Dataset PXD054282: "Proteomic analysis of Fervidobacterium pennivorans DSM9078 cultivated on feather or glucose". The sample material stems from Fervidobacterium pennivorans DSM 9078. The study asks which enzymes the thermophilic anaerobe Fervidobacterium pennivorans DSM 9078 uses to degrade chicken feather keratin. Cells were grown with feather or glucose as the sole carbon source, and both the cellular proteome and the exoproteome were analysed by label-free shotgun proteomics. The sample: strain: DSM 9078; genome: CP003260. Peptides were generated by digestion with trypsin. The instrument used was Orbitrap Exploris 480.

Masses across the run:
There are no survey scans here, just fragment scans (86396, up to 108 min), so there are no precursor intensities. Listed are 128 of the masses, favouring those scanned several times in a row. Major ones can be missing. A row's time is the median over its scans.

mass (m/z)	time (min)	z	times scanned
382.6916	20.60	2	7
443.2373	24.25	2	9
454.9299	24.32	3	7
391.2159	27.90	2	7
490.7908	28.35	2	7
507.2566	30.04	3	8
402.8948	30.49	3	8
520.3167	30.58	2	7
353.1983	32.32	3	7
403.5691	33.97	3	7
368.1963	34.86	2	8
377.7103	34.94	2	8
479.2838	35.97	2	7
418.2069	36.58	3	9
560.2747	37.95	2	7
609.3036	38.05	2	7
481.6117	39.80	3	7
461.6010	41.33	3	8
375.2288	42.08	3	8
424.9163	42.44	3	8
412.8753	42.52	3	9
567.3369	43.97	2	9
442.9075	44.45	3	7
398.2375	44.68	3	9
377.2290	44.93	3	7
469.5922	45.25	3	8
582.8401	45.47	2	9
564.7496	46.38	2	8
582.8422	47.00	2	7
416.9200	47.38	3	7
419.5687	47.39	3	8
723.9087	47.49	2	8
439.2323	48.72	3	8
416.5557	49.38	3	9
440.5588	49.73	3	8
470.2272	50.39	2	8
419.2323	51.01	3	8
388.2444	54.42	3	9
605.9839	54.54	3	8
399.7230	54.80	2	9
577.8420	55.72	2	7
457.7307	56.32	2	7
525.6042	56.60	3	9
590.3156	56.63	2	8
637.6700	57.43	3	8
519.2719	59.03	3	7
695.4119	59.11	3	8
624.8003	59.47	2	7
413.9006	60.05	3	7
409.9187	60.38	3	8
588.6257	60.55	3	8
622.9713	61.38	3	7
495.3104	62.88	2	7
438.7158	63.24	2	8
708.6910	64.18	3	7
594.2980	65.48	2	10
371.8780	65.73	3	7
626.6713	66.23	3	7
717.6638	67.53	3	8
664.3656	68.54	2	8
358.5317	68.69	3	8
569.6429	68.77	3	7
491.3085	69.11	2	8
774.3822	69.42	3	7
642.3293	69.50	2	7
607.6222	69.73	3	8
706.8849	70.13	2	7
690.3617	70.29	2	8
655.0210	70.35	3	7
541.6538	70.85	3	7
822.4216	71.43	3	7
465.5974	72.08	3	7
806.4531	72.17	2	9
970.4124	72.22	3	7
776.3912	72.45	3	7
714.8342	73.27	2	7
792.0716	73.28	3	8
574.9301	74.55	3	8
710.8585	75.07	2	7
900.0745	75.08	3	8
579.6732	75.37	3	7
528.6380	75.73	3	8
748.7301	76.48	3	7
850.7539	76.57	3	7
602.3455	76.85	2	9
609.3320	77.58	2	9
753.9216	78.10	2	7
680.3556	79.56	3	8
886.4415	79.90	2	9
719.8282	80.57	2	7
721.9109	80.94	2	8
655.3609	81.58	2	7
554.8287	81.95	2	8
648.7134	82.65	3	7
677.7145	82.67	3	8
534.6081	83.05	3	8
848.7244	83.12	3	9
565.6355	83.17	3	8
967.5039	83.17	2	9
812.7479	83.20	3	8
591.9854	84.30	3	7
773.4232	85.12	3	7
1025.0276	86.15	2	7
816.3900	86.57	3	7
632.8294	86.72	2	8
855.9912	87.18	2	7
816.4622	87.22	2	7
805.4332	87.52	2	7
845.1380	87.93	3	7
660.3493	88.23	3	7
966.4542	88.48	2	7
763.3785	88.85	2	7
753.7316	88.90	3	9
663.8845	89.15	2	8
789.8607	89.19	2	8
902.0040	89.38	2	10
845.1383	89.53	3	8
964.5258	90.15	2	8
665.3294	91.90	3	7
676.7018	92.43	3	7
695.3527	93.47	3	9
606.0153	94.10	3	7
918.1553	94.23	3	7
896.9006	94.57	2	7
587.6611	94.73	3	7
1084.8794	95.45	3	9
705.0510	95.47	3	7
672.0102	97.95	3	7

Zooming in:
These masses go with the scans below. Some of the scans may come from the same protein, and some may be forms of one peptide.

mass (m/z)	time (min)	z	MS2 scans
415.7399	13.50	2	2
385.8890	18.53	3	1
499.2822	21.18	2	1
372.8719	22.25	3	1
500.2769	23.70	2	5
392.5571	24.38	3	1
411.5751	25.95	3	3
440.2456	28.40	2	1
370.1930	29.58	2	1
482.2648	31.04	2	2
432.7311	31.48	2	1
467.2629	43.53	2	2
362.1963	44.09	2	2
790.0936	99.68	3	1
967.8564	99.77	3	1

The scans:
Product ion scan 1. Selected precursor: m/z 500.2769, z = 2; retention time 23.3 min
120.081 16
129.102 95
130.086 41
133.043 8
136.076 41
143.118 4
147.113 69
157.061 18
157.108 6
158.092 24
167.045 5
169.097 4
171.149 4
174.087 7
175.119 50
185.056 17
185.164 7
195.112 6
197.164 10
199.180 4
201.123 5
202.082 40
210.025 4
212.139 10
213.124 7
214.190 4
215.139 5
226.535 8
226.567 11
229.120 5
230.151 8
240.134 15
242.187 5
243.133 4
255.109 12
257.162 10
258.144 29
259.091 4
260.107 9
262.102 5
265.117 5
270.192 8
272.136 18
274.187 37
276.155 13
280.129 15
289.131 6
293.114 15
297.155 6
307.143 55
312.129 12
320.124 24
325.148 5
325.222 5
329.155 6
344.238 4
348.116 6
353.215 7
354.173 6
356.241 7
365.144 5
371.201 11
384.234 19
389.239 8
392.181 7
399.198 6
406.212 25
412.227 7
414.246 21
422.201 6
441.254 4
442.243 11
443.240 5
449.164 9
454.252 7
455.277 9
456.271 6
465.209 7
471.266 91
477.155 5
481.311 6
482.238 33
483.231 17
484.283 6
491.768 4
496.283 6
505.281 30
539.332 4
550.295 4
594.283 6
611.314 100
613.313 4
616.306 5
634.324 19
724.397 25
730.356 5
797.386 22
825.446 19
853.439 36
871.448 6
Fragment assignments: y1-H2O (129.102), y1-NH3 (130.086), y1 (147.113), b4-NH3^2+ (240.134), y2-H2O (258.144), b2 (270.192), y2 (276.155), b5-H2O^2+ (297.155), y3 (389.239), p-NH3^2+ (491.768), b4 (496.283), b5-NH3 (594.283), b5 (611.314), b6 (724.397), y6 (730.356), a7 (825.446), b7 (853.439)
Putative IDs:
* RLPEDIEK	confident
From: Lactate dehydrogenase-like oxidoreductase (Ferpe_0663, H9UB98)
Probable co-eluting peptide: SNYEVVC[Carbamidomethyl]K (2+), giving b2 (202.082), y2 (307.143), b3 (365.144), y3 (406.212), y4 (505.281), y5 (634.324), y6 (797.386)

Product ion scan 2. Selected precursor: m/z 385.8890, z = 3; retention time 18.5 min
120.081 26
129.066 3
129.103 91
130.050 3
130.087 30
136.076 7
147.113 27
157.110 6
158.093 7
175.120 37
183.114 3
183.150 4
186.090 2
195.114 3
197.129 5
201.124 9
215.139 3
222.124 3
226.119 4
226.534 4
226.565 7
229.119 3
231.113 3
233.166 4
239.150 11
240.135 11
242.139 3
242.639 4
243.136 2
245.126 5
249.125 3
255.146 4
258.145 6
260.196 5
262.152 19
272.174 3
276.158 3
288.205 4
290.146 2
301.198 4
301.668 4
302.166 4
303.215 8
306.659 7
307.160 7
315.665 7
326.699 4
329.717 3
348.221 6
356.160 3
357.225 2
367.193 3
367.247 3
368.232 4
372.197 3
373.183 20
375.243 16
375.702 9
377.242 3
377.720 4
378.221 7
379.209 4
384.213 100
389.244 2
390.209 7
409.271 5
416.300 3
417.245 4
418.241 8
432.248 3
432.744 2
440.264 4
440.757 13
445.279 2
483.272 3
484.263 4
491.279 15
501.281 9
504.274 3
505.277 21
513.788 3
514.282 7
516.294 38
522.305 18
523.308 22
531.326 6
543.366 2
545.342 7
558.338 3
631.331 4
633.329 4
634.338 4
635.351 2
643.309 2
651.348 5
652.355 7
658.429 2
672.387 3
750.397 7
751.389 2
Against scan 1, this peptide measures about 156.11 Da heavier. Recurring here: scan 1's y1, y2 and y3.
Fragment assignments: y1-H2O (129.103), y1-NH3 (130.087), y1 (147.113), b2^2+ (157.110), y2-H2O (258.145), y2 (276.158), b5^2+ (326.699), int(RLP) (367.247), b6-NH3^2+ (375.702), b6^2+ (384.213), y3 (389.244), b3-NH3 (409.271), b7-NH3^2+ (432.248), b7^2+ (440.757), y8-H2O^2+ (491.279), y4 (504.274), b8^2+ (505.277), b5-NH3 (635.351), b6-NH3 (750.397)
Putative IDs:
* RRLPEDIEK	tentative
From: Lactate dehydrogenase-like oxidoreductase (Ferpe_0663, H9UB98), if the peptide is right

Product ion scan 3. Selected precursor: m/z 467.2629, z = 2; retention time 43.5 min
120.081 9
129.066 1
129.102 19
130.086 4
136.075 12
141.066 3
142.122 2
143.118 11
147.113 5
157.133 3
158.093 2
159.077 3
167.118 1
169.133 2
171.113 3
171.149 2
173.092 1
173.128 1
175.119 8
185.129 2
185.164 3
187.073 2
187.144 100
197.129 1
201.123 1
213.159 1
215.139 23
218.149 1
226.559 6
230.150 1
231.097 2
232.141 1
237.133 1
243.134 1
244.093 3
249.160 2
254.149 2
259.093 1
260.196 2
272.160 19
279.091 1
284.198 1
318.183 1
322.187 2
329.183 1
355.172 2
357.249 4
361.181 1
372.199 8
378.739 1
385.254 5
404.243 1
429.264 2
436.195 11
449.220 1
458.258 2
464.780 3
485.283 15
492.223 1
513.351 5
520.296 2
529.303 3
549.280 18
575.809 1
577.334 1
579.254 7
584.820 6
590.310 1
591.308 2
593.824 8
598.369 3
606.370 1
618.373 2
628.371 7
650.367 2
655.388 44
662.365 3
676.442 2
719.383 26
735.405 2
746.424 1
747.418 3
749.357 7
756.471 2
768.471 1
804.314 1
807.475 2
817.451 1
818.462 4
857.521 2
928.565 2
Fragment assignments: int(LG-CO) (143.118), y1-NH3 (158.093), int(LG) (171.113), y1 (175.119), a2 (187.144), b2-H2O (197.129), b2 (215.139), y2 (232.141), b3-H2O (254.149), b3 (272.160), int(LGI) (284.198), y4-CH4SO (372.199), y4 (436.195), p-H2O^2+ (458.258), y5-CH4SO (485.283), y5 (549.280), y6-CH4SO (598.369), y7-CH4SO (655.388), y6 (662.365), y7 (719.383), y8-CH4SO (768.471)
Putative IDs:
* TLGIIGM[Oxidation]GR	confident
From: Lactate dehydrogenase-like oxidoreductase (Ferpe_0663, H9UB98)

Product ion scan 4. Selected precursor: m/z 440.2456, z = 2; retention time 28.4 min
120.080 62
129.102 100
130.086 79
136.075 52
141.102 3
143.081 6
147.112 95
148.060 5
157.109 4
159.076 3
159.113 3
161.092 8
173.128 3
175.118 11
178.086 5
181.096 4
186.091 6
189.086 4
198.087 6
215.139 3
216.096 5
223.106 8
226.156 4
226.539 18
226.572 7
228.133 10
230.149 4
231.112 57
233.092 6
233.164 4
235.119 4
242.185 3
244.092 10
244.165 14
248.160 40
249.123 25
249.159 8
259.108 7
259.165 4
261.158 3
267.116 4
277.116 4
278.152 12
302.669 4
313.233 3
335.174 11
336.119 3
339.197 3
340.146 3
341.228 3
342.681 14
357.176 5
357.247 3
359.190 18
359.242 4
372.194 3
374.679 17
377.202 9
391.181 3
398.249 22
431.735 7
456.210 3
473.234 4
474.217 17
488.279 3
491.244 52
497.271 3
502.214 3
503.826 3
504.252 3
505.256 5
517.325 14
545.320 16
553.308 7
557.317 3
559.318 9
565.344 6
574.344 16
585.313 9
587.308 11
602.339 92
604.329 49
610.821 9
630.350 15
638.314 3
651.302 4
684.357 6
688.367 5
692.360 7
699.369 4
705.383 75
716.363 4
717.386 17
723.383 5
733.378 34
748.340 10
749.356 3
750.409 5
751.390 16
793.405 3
Fragment assignments: Imm-F (120.080), y1-H2O (129.102), y1-NH3 (130.086), y1 (147.112), y2 (278.152), a3 (313.233), y3 (335.174), b3 (341.228), b4 (398.249), p-NH3^2+ (431.735), a5 (517.325), b5 (545.320), a6 (574.344), b6-NH3 (585.313), b6 (602.339), a7 (705.383), y7 (723.383), b7 (733.378)
Putative IDs:
* RALGFGMK	confident
From: Lactate dehydrogenase-like oxidoreductase (Ferpe_0663, H9UB98)

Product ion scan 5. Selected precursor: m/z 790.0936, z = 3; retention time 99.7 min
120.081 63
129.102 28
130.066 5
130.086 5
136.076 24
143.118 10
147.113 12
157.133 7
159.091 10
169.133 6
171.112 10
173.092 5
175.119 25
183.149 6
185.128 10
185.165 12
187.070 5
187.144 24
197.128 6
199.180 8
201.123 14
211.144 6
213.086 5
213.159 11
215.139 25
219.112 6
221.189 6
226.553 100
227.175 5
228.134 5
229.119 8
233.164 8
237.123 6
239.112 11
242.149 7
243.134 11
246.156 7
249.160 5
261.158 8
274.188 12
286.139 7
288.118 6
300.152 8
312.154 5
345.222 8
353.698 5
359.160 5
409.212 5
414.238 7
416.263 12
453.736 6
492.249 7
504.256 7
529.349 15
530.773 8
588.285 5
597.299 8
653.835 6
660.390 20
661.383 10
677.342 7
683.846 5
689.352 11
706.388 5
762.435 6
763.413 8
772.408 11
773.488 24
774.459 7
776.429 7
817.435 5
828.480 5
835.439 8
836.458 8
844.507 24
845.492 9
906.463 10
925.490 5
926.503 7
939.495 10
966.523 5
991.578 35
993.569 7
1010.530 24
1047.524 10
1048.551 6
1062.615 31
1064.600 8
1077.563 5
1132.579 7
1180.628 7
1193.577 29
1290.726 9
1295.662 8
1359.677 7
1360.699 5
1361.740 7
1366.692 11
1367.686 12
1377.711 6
Fragment assignments: Imm-F (120.081), y1 (175.119), b2 (239.112), int(AVA) (242.149), y2 (246.156), int(TAD) (288.118), y3 (345.222), b7^2+ (353.698), b8-H2O^2+ (409.212), y8-NH3^2+ (414.238), y4 (416.263), b9^2+ (453.736), b5 (492.249), b10^2+ (504.256), y5 (529.349), b11-H2O^2+ (530.773), b12-H2O^2+ (588.285), b12^2+ (597.299), b13^2+ (653.835), y6 (660.390), b14^2+ (689.352), b7 (706.388), b8-H2O (817.435), b8 (835.439), y8 (844.507), b9 (906.463), y9 (991.578), y10 (1062.615), b12 (1193.577), y12 (1290.726), b14-H2O (1359.677), y13 (1361.740), b14 (1377.711)
Putative IDs:
* HTPGVLTEATADIAFALMLAVAR	confident
From: Lactate dehydrogenase-like oxidoreductase (Ferpe_0663, H9UB98)

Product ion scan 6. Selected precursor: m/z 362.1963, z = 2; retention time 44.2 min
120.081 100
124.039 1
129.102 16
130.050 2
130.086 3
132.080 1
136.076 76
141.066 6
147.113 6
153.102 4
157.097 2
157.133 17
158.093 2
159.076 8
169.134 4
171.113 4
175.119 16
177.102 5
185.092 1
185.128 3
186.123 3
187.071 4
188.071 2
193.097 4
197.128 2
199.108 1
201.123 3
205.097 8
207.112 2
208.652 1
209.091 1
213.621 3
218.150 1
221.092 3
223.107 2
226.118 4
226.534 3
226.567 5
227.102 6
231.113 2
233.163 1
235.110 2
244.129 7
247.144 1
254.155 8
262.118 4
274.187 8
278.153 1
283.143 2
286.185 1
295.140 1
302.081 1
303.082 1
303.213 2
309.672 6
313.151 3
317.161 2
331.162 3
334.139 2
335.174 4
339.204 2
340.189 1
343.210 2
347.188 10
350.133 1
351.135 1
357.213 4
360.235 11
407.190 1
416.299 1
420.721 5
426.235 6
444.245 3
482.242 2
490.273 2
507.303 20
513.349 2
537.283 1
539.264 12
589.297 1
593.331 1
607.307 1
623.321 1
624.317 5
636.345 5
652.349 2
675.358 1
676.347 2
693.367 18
Against scan 4, this peptide measures about 156.10 Da lighter. Shared peaks include scan 4's y1, y2 and y3. Moved by the same mass: that scan's b3 to 185.128 (b2 here).
Fragment assignments: Imm-F (120.081), y1-H2O (129.102), y1-NH3 (130.086), y1 (147.113), a2 (157.133), b2 (185.128), int(GFG) (262.118), y2 (278.153), y3 (335.174), y4 (482.242), y5 (539.264), y6 (652.349)
Putative IDs:
* ALGFGMK	confident
From: Lactate dehydrogenase-like oxidoreductase (Ferpe_0663, H9UB98)

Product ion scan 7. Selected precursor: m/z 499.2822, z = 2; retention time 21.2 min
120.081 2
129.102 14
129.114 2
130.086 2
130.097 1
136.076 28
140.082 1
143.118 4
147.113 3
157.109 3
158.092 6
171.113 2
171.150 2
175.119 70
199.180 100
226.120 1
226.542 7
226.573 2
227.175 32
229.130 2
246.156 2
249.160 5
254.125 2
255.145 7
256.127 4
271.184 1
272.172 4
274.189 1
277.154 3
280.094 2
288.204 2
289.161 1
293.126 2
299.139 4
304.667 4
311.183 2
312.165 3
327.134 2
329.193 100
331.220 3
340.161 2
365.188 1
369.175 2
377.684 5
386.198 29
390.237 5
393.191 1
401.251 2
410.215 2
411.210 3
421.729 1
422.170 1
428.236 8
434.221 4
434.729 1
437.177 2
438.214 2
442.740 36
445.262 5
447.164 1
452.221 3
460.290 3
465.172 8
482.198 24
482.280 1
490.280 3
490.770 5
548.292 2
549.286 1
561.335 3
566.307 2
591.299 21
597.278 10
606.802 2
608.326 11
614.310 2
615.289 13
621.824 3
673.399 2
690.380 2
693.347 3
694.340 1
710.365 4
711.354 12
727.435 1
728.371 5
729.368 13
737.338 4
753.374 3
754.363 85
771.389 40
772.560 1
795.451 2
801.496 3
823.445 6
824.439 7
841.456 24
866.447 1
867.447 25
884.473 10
Fragment assignments: Imm-R (129.114), Imm-Y (136.076), y1-H2O (157.109), y1-NH3 (158.092), y1 (175.119), a2 (199.180), b2 (227.175), int(IY-CO) (249.160), int(IY) (277.154), int(YY-CO) (299.139), y4^2+ (304.667), int(YY) (327.134), y2 (331.220), y5-NH3^2+ (377.684), y5^2+ (386.198), b3 (390.237), y3-NH3 (428.236), y6^2+ (442.740), y3 (445.262), p-H2O^2+ (490.280), p-NH3^2+ (490.770), y4-NH3 (591.299), int(YYNR) (597.278), y4 (608.326), y5-NH3 (754.363), y5 (771.389), a6 (795.451), b6 (823.445), y6-NH3 (867.447), y6 (884.473)
Putative IDs:
* IIYYNRR	confident
From: Lactate dehydrogenase-like oxidoreductase (Ferpe_0663, H9UB98)

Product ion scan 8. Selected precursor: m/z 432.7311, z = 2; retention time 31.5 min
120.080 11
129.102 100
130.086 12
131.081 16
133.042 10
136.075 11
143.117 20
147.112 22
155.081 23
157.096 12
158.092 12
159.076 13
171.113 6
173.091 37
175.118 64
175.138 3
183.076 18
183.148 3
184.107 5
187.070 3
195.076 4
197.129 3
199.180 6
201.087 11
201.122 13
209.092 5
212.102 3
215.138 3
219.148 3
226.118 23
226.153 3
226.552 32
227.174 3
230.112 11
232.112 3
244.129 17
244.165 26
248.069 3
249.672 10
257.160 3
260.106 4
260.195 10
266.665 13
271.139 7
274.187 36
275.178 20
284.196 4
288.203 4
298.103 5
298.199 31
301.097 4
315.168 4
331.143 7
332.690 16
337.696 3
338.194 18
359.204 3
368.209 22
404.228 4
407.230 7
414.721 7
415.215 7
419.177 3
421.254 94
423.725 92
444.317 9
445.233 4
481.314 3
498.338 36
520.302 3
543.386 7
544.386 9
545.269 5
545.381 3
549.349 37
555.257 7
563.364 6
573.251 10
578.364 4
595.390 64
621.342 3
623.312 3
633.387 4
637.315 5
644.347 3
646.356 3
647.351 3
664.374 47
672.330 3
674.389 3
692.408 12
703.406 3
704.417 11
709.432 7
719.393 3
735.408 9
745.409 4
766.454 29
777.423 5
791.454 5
Fragment assignments: Imm-F (120.080), y1-NH3 (158.092), int(AD-CO) (159.076), a2 (173.091), y1 (175.118), b2-H2O (183.076), int(AD) (187.070), b2 (201.087), int(DK) (244.129), y2-NH3 (257.160), y4-NH3^2+ (266.665), y2 (274.187), y4^2+ (275.178), b3-H2O (298.103), y5^2+ (332.690), y6-H2O^2+ (359.204), y6^2+ (368.209), y3-NH3 (404.228), y3 (421.254), p-H2O^2+ (423.725), y4 (549.349), y5-NH3 (647.351), y5 (664.374), b6-H2O (672.330), y6 (735.408)
Putative IDs:
* EADKFVR	confident
From: Lactate dehydrogenase-like oxidoreductase (Ferpe_0663, H9UB98)

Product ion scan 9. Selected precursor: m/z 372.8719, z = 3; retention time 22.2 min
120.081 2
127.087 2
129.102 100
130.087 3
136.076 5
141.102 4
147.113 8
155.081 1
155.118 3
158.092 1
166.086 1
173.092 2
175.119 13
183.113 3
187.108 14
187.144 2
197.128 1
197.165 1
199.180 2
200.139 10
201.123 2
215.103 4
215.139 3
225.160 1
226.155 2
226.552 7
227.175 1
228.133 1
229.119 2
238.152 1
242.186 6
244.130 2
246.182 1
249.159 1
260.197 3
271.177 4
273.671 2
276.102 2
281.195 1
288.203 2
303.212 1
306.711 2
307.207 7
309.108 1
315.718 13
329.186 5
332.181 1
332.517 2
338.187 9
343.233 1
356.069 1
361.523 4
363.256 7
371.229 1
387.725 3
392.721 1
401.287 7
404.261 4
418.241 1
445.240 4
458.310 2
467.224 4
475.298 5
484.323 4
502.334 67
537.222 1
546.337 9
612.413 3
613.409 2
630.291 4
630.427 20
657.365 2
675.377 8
Fragment assignments: y1-H2O (129.102), y1-NH3 (130.087), y1 (147.113), a2 (200.139), b2 (228.133), y4^2+ (238.152), y5^2+ (273.671), y2 (303.212), y6-H2O^2+ (329.186), y7^2+ (387.725), y3 (404.261), y8^2+ (445.240), y4 (475.298), y5 (546.337), y6-H2O (657.365), y6 (675.377)
Putative IDs:
* NIDVEAATRK	confident
From: Lactate dehydrogenase-like oxidoreductase (Ferpe_0663, H9UB98)

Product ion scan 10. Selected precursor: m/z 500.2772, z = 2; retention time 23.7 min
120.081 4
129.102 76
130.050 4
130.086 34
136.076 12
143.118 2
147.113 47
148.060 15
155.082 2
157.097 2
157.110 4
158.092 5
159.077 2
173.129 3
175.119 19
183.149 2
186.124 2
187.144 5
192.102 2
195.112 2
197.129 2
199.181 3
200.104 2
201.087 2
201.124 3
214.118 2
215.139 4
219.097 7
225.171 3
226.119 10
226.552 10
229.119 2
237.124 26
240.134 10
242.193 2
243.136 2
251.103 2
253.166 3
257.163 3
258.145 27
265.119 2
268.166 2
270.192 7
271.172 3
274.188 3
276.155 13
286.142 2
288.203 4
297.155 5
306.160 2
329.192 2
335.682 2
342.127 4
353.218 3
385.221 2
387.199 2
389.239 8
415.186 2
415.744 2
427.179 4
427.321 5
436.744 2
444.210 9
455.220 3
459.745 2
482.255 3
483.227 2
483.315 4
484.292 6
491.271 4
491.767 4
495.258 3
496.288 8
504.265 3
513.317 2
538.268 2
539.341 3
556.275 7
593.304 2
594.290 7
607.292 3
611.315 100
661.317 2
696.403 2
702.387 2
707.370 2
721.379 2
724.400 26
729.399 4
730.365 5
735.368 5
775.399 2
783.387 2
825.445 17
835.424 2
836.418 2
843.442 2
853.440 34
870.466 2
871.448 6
The same precursor as scan 1 and at about the same time. The peaks in common include that scan's b4, b5, b6, b7, y1, y2, y3 and y6.
Fragment assignments: y1-H2O (129.102), y1-NH3 (130.086), y1 (147.113), int(DI-CO) (201.124), int(IE-CO) (215.139), int(DI) (229.119), b4-NH3^2+ (240.134), int(IE) (243.136), b2-NH3 (253.166), y2-H2O (258.145), b2 (270.192), y2 (276.155), b5-H2O^2+ (297.155), b5^2+ (306.160), int(PED) (342.127), y3 (389.239), p-H2O^2+ (491.271), p-NH3^2+ (491.767), b4 (496.288), y4 (504.265), b5-H2O (593.304), b5-NH3 (594.290), b5 (611.315), a6 (696.403), b6-NH3 (707.370), b6 (724.400), y6 (730.365), a7 (825.445), b7-H2O (835.424), b7-NH3 (836.418), y7 (843.442), b7 (853.440)
Putative IDs:
* RLPEDIEK	confident
From: Lactate dehydrogenase-like oxidoreductase (Ferpe_0663, H9UB98)

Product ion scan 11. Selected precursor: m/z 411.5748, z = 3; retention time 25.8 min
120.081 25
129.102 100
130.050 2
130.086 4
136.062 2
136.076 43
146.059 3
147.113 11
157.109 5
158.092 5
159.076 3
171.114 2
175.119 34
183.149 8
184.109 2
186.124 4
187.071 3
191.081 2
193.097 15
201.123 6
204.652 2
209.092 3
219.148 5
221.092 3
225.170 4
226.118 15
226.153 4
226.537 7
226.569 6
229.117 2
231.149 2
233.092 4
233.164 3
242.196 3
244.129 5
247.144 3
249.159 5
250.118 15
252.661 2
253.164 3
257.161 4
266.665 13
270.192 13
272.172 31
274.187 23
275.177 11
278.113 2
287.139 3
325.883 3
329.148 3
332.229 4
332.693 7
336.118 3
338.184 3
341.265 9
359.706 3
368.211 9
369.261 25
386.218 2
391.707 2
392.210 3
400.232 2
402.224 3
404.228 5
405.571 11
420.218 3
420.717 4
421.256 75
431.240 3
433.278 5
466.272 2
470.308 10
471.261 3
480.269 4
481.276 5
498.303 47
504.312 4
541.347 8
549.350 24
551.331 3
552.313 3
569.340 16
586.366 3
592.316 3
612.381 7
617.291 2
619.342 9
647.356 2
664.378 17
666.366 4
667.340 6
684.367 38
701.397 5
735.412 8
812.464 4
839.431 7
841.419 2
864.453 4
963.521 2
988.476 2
Compared with scan 8, this peptide measures about 368.25 Da heavier. Shared peaks include that scan's y2, y3, y4, y4^2+, y5, y5^2+, y6 and y6^2+. Moved by the same mass: that scan's b2 to 569.340 (b5 here).
Fragment assignments: Imm-F (120.081), y1-H2O (157.109), y1-NH3 (158.092), int(AD-CO) (159.076), y1 (175.119), int(AD) (187.071), int(VE-CO) (201.123), int(FV-CO) (219.148), int(VE) (229.117), a2 (242.196), int(DK) (244.129), int(FV) (247.144), b2-NH3 (253.164), y2-NH3 (257.161), y4-NH3^2+ (266.665), b2 (270.192), y2 (274.187), y4^2+ (275.177), y5^2+ (332.693), a3 (341.265), y6^2+ (368.211), b3 (369.261), y3-NH3 (404.228), p-H2O^3+ (405.571), y3 (421.256), a4 (470.308), b8-H2O^2+ (471.261), b8^2+ (480.269), b4-NH3 (481.276), b4 (498.303), a5 (541.347), y4 (549.350), b5-H2O (551.331), b5-NH3 (552.313), b5 (569.340), y5-NH3 (647.356), y5 (664.378), b6-NH3 (667.340), b6 (684.367), y6 (735.412), b7 (812.464), y7 (864.453), y8 (963.521)
Putative IDs:
* RIVEADKFVR	confident
From: Lactate dehydrogenase-like oxidoreductase (Ferpe_0663, H9UB98)

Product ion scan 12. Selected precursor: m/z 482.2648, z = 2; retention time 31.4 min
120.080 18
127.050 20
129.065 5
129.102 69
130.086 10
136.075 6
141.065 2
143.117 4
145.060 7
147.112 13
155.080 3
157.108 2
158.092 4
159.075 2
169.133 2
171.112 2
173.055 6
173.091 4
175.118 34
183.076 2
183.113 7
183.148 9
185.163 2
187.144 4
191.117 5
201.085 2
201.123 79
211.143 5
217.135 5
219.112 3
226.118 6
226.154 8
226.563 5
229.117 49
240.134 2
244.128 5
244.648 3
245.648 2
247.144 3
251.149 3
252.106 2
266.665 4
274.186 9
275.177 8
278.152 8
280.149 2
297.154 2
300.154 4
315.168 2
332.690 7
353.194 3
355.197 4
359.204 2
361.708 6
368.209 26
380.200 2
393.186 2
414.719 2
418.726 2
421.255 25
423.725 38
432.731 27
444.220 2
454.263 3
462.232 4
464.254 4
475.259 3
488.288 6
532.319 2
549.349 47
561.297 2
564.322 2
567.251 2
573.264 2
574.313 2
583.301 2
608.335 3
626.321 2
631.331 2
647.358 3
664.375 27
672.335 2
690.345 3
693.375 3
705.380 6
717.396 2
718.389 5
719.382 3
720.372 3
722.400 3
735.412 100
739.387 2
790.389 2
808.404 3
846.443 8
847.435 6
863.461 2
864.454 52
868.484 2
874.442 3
Compared with scan 8, this peptide measures about 99.07 Da heavier. Shared peaks include scan 8's y2, y3, y4, y4^2+, y5, y5^2+, y6 and y6^2+. Shifted by that mass: that scan's b2 to 300.154 (b3 here).
Fragment assignments: Imm-F (120.080), y1-H2O (157.108), y1-NH3 (158.092), int(EA-CO) (173.091), y1 (175.118), int(EA-H2O) (183.076), int(EA) (201.085), a2 (201.123), b2 (229.117), int(DK) (244.128), int(FV) (247.144), y4-NH3^2+ (266.665), y2 (274.186), y4^2+ (275.177), b3 (300.154), int(ADK) (315.168), y5^2+ (332.690), y6-H2O^2+ (359.204), y6^2+ (368.209), y3 (421.255), y7-H2O^2+ (423.725), y7^2+ (432.731), int(ADKF) (462.232), y4-NH3 (532.319), y4 (549.349), y5 (664.375), b6-H2O (672.335), b6 (690.345), y6-H2O (717.396), y6-NH3 (718.389), y6 (735.412), y7-H2O (846.443), y7-NH3 (847.435), y7 (864.454)
Putative IDs:
* VEADKFVR	confident
From: Lactate dehydrogenase-like oxidoreductase (Ferpe_0663, H9UB98)

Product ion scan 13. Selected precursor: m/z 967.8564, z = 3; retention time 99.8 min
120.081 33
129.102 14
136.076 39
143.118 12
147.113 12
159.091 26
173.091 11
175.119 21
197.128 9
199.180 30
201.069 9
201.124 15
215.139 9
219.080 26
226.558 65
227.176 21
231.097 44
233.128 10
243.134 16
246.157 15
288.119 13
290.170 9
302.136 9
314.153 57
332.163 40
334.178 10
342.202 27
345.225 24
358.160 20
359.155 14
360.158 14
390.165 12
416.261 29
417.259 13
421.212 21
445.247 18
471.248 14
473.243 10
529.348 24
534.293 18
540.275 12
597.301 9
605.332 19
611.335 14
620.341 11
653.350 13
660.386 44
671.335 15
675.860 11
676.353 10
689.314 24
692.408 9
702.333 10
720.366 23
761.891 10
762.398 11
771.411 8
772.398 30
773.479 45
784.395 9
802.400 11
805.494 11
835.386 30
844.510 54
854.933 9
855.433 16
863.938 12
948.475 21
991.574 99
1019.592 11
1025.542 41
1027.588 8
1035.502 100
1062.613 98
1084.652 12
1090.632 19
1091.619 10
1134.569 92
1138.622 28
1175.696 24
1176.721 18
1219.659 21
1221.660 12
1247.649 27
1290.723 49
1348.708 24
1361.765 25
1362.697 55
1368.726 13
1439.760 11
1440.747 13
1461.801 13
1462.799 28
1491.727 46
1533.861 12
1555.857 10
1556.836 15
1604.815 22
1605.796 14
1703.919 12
Against scan 5, this peptide measures about 533.29 Da heavier. Recurring here: scan 5's y4, y5, y6, y8, y9, y10, y12 and y13. Shifted by that mass, divided by the ion's charge: scan 5's b2 to 772.398 (b7 here), b5 to 1025.542 (b10 here), b7^2+ to 620.341 (b12^2+ here), b8 to 1368.726 (b13 here), b9 to 1439.760 (b14 here).
Fragment assignments: Imm-F (120.081), Imm-Y (136.076), a2 (143.118), int(AT) (173.091), y1 (175.119), int(LT-H2O) (197.128), int(VT) (201.124), int(LT) (215.139), int(TE) (231.097), y2 (246.157), int(TAD) (288.119), int(TEA) (302.136), b3 (334.178), y3 (345.225), int(ATAD) (359.155), y4 (416.261), y5 (529.348), b5 (534.293), b12-H2O^2+ (611.335), b12^2+ (620.341), b6-H2O (653.350), y6 (660.386), b13-H2O^2+ (675.860), b15-H2O^2+ (761.891), b15-H2O^2+ isotope (762.398), b7 (772.398), y7 (773.479), y8 (844.510), b17-H2O^2+ (854.933), b17-H2O^2+ isotope (855.433), b17^2+ (863.938), y9 (991.574), b10 (1025.542), y10 (1062.613), b11 (1138.622), y11 (1175.696), b12-H2O (1221.660), y12 (1290.723), y13 (1361.765), b13 (1368.726), b14 (1439.760), y14 (1462.799), y15 (1533.861)
Putative IDs:
* GIYVTHTPGVLTEATADIAFALMLAVAR	confident
From: Lactate dehydrogenase-like oxidoreductase (Ferpe_0663, H9UB98)
Probable co-eluting peptide: LIDMLEEADVITFLVGR (2+), giving b2 (227.176), b3 (342.202), b4 (473.243), y6 (692.408), y7 (805.494), y9 (1019.592), y10 (1090.632), y12 (1348.708), y13 (1461.801)

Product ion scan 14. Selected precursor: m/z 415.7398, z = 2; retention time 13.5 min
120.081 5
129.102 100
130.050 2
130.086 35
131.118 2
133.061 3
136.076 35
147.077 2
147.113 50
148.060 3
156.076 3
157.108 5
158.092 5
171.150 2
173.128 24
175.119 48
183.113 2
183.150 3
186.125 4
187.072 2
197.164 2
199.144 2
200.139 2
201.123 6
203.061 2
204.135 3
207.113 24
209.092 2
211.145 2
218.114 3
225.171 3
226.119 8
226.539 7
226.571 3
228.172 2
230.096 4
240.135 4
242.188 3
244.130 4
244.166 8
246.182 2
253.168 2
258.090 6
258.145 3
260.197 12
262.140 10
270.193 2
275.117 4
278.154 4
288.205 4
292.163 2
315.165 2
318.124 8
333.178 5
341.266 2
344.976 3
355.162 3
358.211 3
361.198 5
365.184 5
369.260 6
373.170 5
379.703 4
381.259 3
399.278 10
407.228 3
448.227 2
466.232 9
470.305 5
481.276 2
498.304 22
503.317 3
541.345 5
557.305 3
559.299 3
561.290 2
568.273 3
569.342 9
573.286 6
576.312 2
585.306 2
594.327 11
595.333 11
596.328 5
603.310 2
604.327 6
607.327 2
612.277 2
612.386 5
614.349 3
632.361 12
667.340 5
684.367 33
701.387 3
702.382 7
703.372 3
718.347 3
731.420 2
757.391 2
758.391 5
Compared with scan 11, this peptide measures about 402.24 Da lighter. Recurring here: that scan's b2, b3, b4, b5 and b6. Moved by the same mass: that scan's y4 to 147.113 (y1 here), y5 to 262.140 (y2 here), y6 to 333.178 (y3 here), y8 to 561.290 (y5 here).
Fragment assignments: y1-H2O (129.102), y1-NH3 (130.086), y1 (147.113), y2-H2O (244.130), b2-NH3 (253.168), y2 (262.140), b2 (270.193), y3-H2O (315.165), y3 (333.178), a3 (341.266), b3 (369.260), p-NH3^2+ (407.228), a4 (470.305), b4-NH3 (481.276), b4 (498.304), a5 (541.345), y5 (561.290), b5 (569.342), b6-NH3 (667.340), b6 (684.367)
Putative IDs:
* RIVEADK	confident
From: Lactate dehydrogenase-like oxidoreductase (Ferpe_0663, H9UB98)
Probable co-eluting peptide: AYKTSMK (2+), giving y2 (278.154), y3 (365.184), y4 (466.232), y5 (594.327), y6 (757.391)

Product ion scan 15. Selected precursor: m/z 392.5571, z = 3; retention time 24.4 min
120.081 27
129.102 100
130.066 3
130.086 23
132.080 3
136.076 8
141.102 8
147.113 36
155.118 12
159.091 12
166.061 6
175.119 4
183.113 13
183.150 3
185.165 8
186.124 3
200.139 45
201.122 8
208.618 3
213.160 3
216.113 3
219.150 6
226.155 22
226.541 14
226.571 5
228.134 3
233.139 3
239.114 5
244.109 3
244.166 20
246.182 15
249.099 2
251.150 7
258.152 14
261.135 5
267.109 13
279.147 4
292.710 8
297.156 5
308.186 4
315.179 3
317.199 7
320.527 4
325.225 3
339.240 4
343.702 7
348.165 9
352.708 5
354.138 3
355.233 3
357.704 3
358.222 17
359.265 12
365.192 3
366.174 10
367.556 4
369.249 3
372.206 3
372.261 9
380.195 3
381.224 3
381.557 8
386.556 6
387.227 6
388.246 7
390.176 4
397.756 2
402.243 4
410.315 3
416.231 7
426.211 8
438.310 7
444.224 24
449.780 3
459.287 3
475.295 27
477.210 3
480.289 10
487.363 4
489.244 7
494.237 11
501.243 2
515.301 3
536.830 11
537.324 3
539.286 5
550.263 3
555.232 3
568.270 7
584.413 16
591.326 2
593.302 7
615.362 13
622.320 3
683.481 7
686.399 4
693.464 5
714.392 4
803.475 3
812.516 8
Fragment assignments: Imm-F (120.081), y1-H2O (129.102), y1-NH3 (130.086), y1 (147.113), Imm-W (159.091), y2-H2O (226.155), y2 (244.166), b3-H2O (297.156), y5^2+ (308.186), y3-NH3 (355.233), int(GWK) (372.206), y3 (372.261), p-H2O^3+ (386.556), b4-H2O (444.224), y9-NH3^2+ (515.301), y5 (615.362)
Putative IDs:
* EGKFVGWKPK	fairly confident
From: Lactate dehydrogenase-like oxidoreductase (Ferpe_0663, H9UB98)
Probable co-eluting peptide: NIHEVPKLVK (3+), giving b2 (228.134), y2 (246.182), y3 (359.265), b3 (365.192), y4 (487.363), b4 (494.237), y5 (584.413), b5 (593.302), y6 (683.481)

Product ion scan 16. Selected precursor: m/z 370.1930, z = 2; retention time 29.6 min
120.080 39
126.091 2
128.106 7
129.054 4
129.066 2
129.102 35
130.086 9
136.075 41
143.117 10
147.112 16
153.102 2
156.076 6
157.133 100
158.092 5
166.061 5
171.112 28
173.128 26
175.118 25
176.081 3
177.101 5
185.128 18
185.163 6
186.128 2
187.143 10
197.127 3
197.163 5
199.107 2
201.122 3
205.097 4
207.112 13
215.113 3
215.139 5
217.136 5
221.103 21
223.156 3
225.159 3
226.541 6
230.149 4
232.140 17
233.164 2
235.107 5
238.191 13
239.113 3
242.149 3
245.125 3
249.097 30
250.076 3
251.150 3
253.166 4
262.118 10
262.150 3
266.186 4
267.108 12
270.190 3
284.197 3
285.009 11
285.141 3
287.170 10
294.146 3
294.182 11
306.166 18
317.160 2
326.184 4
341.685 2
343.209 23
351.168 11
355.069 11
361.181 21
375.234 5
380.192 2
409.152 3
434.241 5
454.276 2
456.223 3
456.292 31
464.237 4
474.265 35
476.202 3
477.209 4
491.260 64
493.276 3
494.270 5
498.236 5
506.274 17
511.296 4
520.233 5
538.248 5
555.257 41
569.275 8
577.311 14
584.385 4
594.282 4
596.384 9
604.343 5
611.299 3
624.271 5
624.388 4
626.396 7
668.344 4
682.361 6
Compared with scan 6, this peptide measures about 15.99 Da heavier. Shared peaks include that scan's b2 and y1. Shifted by that mass: scan 6's y2 to 294.146, y3 to 351.168, y4 to 498.236, y5 to 555.257, y6 to 668.344.
Fragment assignments: Imm-F (120.080), y1-H2O (129.102), y1-NH3 (130.086), y1 (147.112), a2 (157.133), b2 (185.128), y2-CH4SO (230.149), b3 (242.149), int(GFG) (262.118), y3-CH4SO (287.170), y2 (294.146), y3 (351.168), int(GFGM[Oxidation]) (409.152), y4-CH4SO (434.241), y5-CH4SO (491.260), y4 (498.236), y5 (555.257), y6-CH4SO (604.343), y6 (668.344)
Putative IDs:
* ALGFGM[Oxidation]K	confident
From: Lactate dehydrogenase-like oxidoreductase (Ferpe_0663, H9UB98)

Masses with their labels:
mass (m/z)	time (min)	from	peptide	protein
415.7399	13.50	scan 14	RIVEADK	Lactate dehydrogenase-like oxidoreductase (H9UB98)
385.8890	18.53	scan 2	RRLPEDIEK (uncertain)	Lactate dehydrogenase-like oxidoreductase (H9UB98), if the peptide is right
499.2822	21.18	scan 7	IIYYNRR	Lactate dehydrogenase-like oxidoreductase (H9UB98)
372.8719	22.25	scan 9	NIDVEAATRK	Lactate dehydrogenase-like oxidoreductase (H9UB98)
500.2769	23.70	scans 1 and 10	RLPEDIEK	Lactate dehydrogenase-like oxidoreductase (H9UB98)
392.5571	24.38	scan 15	EGKFVGWKPK	Lactate dehydrogenase-like oxidoreductase (H9UB98)
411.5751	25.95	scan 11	RIVEADKFVR	Lactate dehydrogenase-like oxidoreductase (H9UB98)
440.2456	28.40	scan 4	RALGFGMK	Lactate dehydrogenase-like oxidoreductase (H9UB98)
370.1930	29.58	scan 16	ALGFGM[Oxidation]K	Lactate dehydrogenase-like oxidoreductase (H9UB98)
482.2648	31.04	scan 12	VEADKFVR	Lactate dehydrogenase-like oxidoreductase (H9UB98)
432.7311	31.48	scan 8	EADKFVR	Lactate dehydrogenase-like oxidoreductase (H9UB98)
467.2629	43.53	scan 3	TLGIIGM[Oxidation]GR	Lactate dehydrogenase-like oxidoreductase (H9UB98)
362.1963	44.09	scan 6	ALGFGMK	Lactate dehydrogenase-like oxidoreductase (H9UB98)
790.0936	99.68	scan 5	HTPGVLTEATADIAFALMLAVAR	Lactate dehydrogenase-like oxidoreductase (H9UB98)
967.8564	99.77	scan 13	GIYVTHTPGVLTEATADIAFALMLAVAR	Lactate dehydrogenase-like oxidoreductase (H9UB98)

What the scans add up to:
- Scans 1, 3, 4, 5, 6, 7, 8, 9, 10, 11, 12, 13, 14, 15 and 16: 13 peptides of Lactate dehydrogenase-like oxidoreductase (Ferpe_0663, H9UB98). These scans cover residues 83-140, 151-159 and 167-189 of its 331 residues. Scan 2 may belong here too.